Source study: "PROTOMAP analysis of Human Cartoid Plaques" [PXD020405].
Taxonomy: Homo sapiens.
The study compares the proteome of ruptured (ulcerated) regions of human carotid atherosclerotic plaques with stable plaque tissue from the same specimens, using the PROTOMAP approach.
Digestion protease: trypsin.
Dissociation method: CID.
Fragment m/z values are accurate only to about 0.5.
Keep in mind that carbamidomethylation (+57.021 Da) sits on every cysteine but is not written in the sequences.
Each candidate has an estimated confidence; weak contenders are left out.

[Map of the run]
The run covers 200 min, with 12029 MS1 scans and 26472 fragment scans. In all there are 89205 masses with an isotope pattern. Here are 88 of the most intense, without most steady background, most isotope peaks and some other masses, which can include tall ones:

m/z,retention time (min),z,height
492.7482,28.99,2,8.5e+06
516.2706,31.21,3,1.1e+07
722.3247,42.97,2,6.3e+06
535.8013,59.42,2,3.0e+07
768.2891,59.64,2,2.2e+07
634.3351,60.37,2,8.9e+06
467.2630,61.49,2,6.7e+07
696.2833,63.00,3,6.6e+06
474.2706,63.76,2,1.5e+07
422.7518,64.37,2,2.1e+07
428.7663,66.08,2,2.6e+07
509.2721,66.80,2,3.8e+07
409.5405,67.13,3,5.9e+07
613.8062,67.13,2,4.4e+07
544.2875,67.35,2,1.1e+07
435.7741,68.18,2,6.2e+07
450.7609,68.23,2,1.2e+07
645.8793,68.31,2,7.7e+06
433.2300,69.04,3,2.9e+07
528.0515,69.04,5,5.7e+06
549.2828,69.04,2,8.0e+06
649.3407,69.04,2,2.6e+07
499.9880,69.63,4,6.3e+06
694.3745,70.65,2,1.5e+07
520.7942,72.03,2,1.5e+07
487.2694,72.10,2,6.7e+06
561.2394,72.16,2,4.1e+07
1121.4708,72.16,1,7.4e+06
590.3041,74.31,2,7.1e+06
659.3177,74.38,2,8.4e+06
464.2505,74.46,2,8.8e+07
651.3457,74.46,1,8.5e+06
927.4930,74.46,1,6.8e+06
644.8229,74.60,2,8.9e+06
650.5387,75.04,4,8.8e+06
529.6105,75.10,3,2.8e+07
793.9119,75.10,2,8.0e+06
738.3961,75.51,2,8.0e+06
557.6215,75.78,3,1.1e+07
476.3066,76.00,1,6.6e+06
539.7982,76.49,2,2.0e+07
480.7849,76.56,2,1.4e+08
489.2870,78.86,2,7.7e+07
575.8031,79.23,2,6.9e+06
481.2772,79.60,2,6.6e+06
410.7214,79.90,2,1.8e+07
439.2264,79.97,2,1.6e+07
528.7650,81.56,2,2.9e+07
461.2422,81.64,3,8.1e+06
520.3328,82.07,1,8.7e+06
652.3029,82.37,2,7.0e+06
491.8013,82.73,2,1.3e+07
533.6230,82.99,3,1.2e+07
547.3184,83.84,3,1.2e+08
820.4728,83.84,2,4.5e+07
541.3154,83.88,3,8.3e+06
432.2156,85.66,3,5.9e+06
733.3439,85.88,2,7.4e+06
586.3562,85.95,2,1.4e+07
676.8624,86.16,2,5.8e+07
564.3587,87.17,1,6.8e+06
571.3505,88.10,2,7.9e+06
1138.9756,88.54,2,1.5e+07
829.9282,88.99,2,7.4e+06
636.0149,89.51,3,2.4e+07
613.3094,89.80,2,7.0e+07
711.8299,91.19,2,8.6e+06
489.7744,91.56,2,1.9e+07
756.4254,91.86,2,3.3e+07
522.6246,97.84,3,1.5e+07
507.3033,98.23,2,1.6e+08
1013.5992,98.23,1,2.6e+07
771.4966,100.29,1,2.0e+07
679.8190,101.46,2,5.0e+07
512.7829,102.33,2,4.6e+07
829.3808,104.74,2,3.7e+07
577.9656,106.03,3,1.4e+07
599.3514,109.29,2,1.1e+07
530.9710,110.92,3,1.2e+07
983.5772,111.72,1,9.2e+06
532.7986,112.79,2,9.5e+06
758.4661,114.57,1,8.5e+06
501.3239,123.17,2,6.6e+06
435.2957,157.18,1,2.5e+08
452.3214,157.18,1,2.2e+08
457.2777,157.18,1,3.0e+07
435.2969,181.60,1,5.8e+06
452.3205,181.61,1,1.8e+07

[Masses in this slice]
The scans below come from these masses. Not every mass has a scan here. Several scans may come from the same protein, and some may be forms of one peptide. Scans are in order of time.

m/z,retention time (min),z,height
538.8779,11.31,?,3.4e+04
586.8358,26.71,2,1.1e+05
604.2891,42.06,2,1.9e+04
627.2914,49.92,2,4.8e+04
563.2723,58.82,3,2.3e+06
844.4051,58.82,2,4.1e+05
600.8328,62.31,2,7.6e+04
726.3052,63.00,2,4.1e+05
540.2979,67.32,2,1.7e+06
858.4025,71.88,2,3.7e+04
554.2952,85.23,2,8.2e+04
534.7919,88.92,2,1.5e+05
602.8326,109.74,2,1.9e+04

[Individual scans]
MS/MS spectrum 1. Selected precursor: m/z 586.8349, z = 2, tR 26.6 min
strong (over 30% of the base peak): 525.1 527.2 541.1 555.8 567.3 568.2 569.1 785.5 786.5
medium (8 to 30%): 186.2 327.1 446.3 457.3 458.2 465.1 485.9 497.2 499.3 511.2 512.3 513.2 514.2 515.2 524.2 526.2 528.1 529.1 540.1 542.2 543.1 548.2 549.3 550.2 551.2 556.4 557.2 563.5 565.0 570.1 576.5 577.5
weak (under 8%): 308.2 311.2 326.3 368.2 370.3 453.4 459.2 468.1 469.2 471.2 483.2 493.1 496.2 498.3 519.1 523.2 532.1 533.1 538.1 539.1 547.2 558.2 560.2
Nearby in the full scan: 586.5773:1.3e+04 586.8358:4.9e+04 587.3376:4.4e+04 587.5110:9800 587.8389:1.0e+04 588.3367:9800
Proposed peptide: TTGKPIEASIR, high, 90%
Fragment matches: 370.3 (b4-H2O), 446.3 (y4), 457.3 (y8++ or a5), 468.1 (b5-NH3), 485.9 (y9++), 785.5 (y7), 786.5 (y7 isotope)

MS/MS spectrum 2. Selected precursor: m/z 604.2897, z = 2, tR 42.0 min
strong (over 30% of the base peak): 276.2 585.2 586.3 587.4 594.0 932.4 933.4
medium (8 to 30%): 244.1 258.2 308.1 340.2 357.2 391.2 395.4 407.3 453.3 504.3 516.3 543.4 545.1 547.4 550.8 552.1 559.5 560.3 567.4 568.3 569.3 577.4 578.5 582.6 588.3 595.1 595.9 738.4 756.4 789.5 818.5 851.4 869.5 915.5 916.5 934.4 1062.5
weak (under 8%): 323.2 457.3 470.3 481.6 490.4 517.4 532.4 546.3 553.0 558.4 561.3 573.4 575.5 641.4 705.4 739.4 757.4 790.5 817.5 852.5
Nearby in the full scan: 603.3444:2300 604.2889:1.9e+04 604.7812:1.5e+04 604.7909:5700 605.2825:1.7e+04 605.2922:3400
Proposed peptide: NNQID(-h2o)HIDEK, high, 85%; or other, very low, 15%
Fragment matches: 258.2 (y2-H2O), 276.2 (y2), 340.2 (b3-NH3), 357.2 (b3), 391.2 (y3), 453.3 (b4-NH3), 470.3 (b4), 490.4 (y8++), 504.3 (y4), 547.4 (y9++), 567.4 (b5), 641.4 (y5), 738.4 (y6), 739.4 (y6 isotope), 789.5 (a7), 817.5 (b7), 851.4 (y7), 852.5 (y7 isotope), 915.5 (b8-NH3), 932.4 (b8)

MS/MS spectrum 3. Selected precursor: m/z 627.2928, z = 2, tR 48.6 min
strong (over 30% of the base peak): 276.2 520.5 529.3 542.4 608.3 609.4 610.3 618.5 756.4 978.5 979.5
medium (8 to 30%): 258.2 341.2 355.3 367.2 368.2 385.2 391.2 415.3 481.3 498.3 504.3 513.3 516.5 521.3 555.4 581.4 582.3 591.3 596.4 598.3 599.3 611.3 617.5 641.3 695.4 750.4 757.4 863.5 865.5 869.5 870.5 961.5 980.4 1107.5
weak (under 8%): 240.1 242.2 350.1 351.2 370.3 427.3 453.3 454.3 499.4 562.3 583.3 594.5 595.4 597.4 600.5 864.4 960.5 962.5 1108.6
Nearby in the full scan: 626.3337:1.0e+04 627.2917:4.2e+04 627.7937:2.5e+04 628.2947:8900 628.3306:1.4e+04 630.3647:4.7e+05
Compared with scan 2, the neutral mass is about 46.01 Da heavier. The peaks in common include scan 2's y2, y3, y4 and y5. Moved by the same mass: scan 2's b7 to 863.5, b8 to 978.5.
Proposed peptide: (fo)-NNQIDHIDEK, low, 50%; or other, low, 50%
Fragment matches: 240.1 (b2-NH3), 258.2 (y2-H2O), 276.2 (y2), 367.2 (b3-H2O), 385.2 (b3), 391.2 (y3), 481.3 (b4-NH3), 498.3 (b4), 504.3 (y4), 595.4 (b5-H2O), 618.5 (p-H2O++), 641.3 (y5), 750.4 (b6), 756.4 (y6), 757.4 (y6 isotope), 863.5 (b7), 864.4 (b7 isotope), 869.5 (y7), 870.5 (y7 isotope), 960.5 (b8-H2O), 961.5 (b8-NH3), 962.5 (b8-NH3 isotope), 978.5 (b8), 979.5 (b8 isotope), 1107.5 (b9), 1108.6 (b9 isotope)

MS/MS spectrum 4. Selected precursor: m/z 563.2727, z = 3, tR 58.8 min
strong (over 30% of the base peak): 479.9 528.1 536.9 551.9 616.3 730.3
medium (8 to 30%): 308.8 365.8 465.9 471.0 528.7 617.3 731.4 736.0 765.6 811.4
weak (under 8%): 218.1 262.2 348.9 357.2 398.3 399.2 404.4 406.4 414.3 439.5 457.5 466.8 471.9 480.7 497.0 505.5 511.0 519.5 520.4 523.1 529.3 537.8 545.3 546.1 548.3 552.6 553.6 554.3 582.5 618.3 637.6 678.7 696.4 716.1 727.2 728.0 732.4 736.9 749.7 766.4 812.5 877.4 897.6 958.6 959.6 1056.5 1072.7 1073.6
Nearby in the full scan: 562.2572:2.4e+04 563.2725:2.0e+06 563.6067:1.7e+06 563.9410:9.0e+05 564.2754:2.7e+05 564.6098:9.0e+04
Proposed peptide: GTVRPANDFNPDADAK, very high, 99%
Fragment matches: 218.1 (y2), 308.8 (y6++), 348.9 (b7++), 365.8 (y7++), 406.4 (b8++), 414.3 (b4), 439.5 (y8++), 471.0 (b9-H2O++), 479.9 (b9++), 497.0 (y9++), 519.5 (y5), 520.4 (y5 isotope), 528.1 (b10-H2O++), 536.9 (b10++), 616.3 (y6), 617.3 (y6 isotope), 696.4 (b7), 716.1 (y13++), 730.3 (y7), 731.4 (y7 isotope), 736.0 (b14++), 765.6 (y14++), 811.4 (b8), 812.5 (b8 isotope), 958.6 (b9), 959.6 (b9 isotope), 1072.7 (b10), 1073.6 (b10 isotope)

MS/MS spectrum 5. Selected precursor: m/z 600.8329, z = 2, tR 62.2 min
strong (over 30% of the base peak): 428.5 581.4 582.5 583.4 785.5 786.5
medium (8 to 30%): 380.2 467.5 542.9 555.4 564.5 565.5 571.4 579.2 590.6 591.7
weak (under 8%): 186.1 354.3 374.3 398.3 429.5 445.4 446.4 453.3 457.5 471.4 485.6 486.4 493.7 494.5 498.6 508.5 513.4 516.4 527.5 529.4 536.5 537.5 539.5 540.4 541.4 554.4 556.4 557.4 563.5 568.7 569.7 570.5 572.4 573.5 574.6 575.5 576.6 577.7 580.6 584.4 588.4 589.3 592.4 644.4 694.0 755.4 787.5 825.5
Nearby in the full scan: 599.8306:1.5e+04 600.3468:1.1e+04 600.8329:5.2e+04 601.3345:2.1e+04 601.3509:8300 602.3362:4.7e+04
Proposed peptide: (fo)-TTGKPIEASIR, moderate, 65%; or T(fo)TGKPIEASIR, very low, 20%; or other, very low, 15%
The peaks do not settle the modification site.
Fragment matches for the first candidate: 398.3 (b4-H2O), 446.4 (y4), 513.4 (b5), 591.7 (p-H2O++), 755.4 (b7), 785.5 (y7), 786.5 (y7 isotope)

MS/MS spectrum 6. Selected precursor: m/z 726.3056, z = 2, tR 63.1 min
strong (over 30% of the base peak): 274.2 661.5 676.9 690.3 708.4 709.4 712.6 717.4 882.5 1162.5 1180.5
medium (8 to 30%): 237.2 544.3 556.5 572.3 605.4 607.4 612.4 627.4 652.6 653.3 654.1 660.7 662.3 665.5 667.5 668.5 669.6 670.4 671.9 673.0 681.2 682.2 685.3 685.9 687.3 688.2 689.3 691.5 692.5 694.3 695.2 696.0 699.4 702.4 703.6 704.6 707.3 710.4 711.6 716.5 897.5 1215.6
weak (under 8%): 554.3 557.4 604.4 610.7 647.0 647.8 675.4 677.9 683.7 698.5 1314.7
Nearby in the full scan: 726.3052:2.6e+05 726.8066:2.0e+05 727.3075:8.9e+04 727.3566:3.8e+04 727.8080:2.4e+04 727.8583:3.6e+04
Proposed peptide: unidentified

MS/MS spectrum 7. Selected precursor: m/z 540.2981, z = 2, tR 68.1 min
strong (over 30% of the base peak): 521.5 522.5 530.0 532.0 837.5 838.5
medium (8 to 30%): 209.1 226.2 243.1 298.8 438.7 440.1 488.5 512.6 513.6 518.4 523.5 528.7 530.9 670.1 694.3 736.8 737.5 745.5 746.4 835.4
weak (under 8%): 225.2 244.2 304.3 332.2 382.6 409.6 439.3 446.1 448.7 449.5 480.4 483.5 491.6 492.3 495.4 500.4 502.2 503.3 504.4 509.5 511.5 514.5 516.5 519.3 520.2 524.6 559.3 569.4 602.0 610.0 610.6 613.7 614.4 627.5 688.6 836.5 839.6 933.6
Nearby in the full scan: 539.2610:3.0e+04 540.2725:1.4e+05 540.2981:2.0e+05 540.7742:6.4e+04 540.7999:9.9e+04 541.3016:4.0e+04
Proposed peptide: NKPLFFADK, very high, 98%
Fragment matches: 225.2 (b2-H2O), 226.2 (b2-NH3), 243.1 (b2), 627.5 (y5), 837.5 (y7), 838.5 (y7 isotope), 933.6 (b8)

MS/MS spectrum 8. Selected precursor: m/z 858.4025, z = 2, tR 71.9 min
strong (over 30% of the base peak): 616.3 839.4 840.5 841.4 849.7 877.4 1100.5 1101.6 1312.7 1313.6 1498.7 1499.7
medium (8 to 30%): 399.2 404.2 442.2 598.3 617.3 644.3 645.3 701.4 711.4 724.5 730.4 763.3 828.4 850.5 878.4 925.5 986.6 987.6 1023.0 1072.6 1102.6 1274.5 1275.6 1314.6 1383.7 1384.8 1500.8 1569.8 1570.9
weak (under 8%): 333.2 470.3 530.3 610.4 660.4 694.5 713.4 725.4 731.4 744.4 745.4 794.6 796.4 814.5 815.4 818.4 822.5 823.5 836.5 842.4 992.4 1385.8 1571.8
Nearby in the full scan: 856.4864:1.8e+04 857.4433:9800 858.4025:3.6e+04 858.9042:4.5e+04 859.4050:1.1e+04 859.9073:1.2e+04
Against scan 4, the neutral mass is about 27.99 Da heavier. Recurring here: scan 4's y6 and y7. Shifted by that mass: scan 4's b4 to 442.2, b7 to 724.5, b8 to 839.4, b9 to 986.6, b10 to 1100.5.
Proposed peptide: (fo)-GTVRPANDFNPDADAK, moderate, 65%; or GT(fo)VRPANDFNPDADAK, very low, 10%; or other, very low, 25%
The peaks do not settle the modification site.
Fragment matches for the first candidate: 333.2 (y3), 404.2 (y4), 442.2 (b4), 598.3 (y6-H2O), 610.4 (b6), 616.3 (y6), 617.3 (y6 isotope), 713.4 (y7-NH3), 724.5 (b7), 730.4 (y7), 731.4 (y7 isotope), 822.5 (b8-NH3), 839.4 (b8), 849.7 (p-H2O++), 877.4 (y8), 878.4 (y8 isotope), 986.6 (b9), 987.6 (b9 isotope), 992.4 (y9), 1072.6 (a10), 1100.5 (b10), 1101.6 (b10 isotope), 1274.5 (y12), 1275.6 (y12 isotope), 1312.7 (b12), 1313.6 (b12 isotope), 1383.7 (b13), 1384.8 (b13 isotope), 1498.7 (b14), 1499.7 (b14 isotope), 1569.8 (b15), 1570.9 (b15 isotope)

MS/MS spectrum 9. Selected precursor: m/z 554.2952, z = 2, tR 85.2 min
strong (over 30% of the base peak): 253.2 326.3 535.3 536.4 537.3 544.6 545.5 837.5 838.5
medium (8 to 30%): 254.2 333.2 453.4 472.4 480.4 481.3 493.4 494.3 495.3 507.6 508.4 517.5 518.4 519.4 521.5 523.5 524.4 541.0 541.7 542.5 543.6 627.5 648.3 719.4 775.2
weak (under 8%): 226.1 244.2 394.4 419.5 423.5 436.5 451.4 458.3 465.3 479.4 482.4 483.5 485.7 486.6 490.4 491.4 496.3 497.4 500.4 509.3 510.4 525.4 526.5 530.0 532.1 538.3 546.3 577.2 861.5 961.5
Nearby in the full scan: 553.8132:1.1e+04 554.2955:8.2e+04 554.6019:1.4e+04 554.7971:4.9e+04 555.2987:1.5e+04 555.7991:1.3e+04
Against scan 7, this peptide measures about 27.99 Da heavier. Recurring here: that scan's y5 and y7. Moved by the same mass: scan 7's b8 to 961.5.
Proposed peptide: (fo)-NKPLFFADK, moderate, 75%; or NK(fo)PLFFADK, very low, 5%; or other, very low, 20%
The peaks do not settle the modification site.
Fragment matches for the first candidate: 244.2 (y2-H2O), 253.2 (b2-H2O), 333.2 (y3), 419.5 (y7++), 480.4 (y4), 545.5 (p-H2O++), 627.5 (y5), 837.5 (y7), 838.5 (y7 isotope), 961.5 (b8)

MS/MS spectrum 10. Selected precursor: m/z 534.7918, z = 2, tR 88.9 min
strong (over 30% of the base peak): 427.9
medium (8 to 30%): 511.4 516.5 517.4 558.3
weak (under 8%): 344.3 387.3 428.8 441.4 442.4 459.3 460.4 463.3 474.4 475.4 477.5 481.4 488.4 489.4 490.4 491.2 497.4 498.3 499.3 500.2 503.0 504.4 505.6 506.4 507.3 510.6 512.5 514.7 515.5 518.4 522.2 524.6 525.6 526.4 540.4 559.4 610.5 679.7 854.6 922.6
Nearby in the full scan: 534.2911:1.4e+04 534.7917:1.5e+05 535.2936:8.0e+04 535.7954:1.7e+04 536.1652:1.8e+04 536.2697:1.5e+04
Proposed peptide: (fo)-SVPM(ox)VPPGIK, moderate, 75%; or S(fo)VPM(ox)VPPGIK, very low, 10%; or other, very low, 15%
The peaks do not settle the modification site.
Fragment matches for the first candidate: 427.9 (y8++), 511.4 (y5), 512.5 (y5 isotope), 558.3 (b5), 559.4 (b5 isotope), 854.6 (y8)

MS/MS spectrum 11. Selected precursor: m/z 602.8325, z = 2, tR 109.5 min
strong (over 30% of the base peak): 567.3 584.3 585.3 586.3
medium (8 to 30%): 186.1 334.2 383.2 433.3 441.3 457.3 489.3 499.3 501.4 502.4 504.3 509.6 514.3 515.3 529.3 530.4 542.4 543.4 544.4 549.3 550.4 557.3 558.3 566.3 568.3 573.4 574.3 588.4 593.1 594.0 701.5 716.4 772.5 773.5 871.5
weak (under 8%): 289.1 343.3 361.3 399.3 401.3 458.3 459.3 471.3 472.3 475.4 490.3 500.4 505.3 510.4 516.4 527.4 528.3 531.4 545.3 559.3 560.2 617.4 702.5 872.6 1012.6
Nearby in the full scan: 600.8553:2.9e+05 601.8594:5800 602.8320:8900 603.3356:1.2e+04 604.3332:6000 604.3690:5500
Proposed peptide: DAFVAIVQS(fo)VK, high, 85%; or other, very low, 15%
Fragment matches: 334.2 (b3), 343.3 (y3-H2O), 361.3 (y3), 433.3 (b4), 471.3 (y4-H2O), 489.3 (y4), 504.3 (b5), 588.4 (y5), 617.4 (b6), 701.5 (y6), 702.5 (y6 isotope), 716.4 (b7), 772.5 (y7), 773.5 (y7 isotope), 871.5 (y8), 872.6 (y8 isotope)

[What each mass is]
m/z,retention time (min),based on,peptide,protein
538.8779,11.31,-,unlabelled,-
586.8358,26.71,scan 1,TTGKPIEASIR,ANXA6
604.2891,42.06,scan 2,NNQID(-h2o)HIDEK,LUM
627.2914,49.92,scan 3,(fo)-NNQIDHIDEK (uncertain),"LUM, if the peptide is right"
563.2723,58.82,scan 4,GTVRPANDFNPDADAK,ANXA6
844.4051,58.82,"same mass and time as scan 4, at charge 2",GTVRPANDFNPDADAK,ANXA6
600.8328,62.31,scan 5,(fo)-TTGKPIEASIR (site uncertain),ANXA6
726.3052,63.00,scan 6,unlabelled,-
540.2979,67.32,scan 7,NKPLFFADK,ANXA6
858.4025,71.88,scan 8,(fo)-GTVRPANDFNPDADAK (uncertain),"ANXA6, if the peptide is right"
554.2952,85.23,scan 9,(fo)-NKPLFFADK (uncertain),"ANXA6, if the peptide is right"
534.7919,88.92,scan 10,(fo)-SVPM(ox)VPPGIK (site uncertain),LUM
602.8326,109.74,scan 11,DAFVAIVQS(fo)VK,ANXA6

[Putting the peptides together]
- Scans 1, 4, 5, 7 and 11: 4 peptides of Annexin A6 (ANXA6, P08133). These scans cover residues 221-231, 355-370 and 588-607 of its 673 residues. Scans 8 and 9 may belong here too.
- Scans 2 and 10: 2 peptides of Lumican (LUM, P51884). These scans cover residues 60-69 and 75-84 of its 338 residues. Scan 3 may belong here too.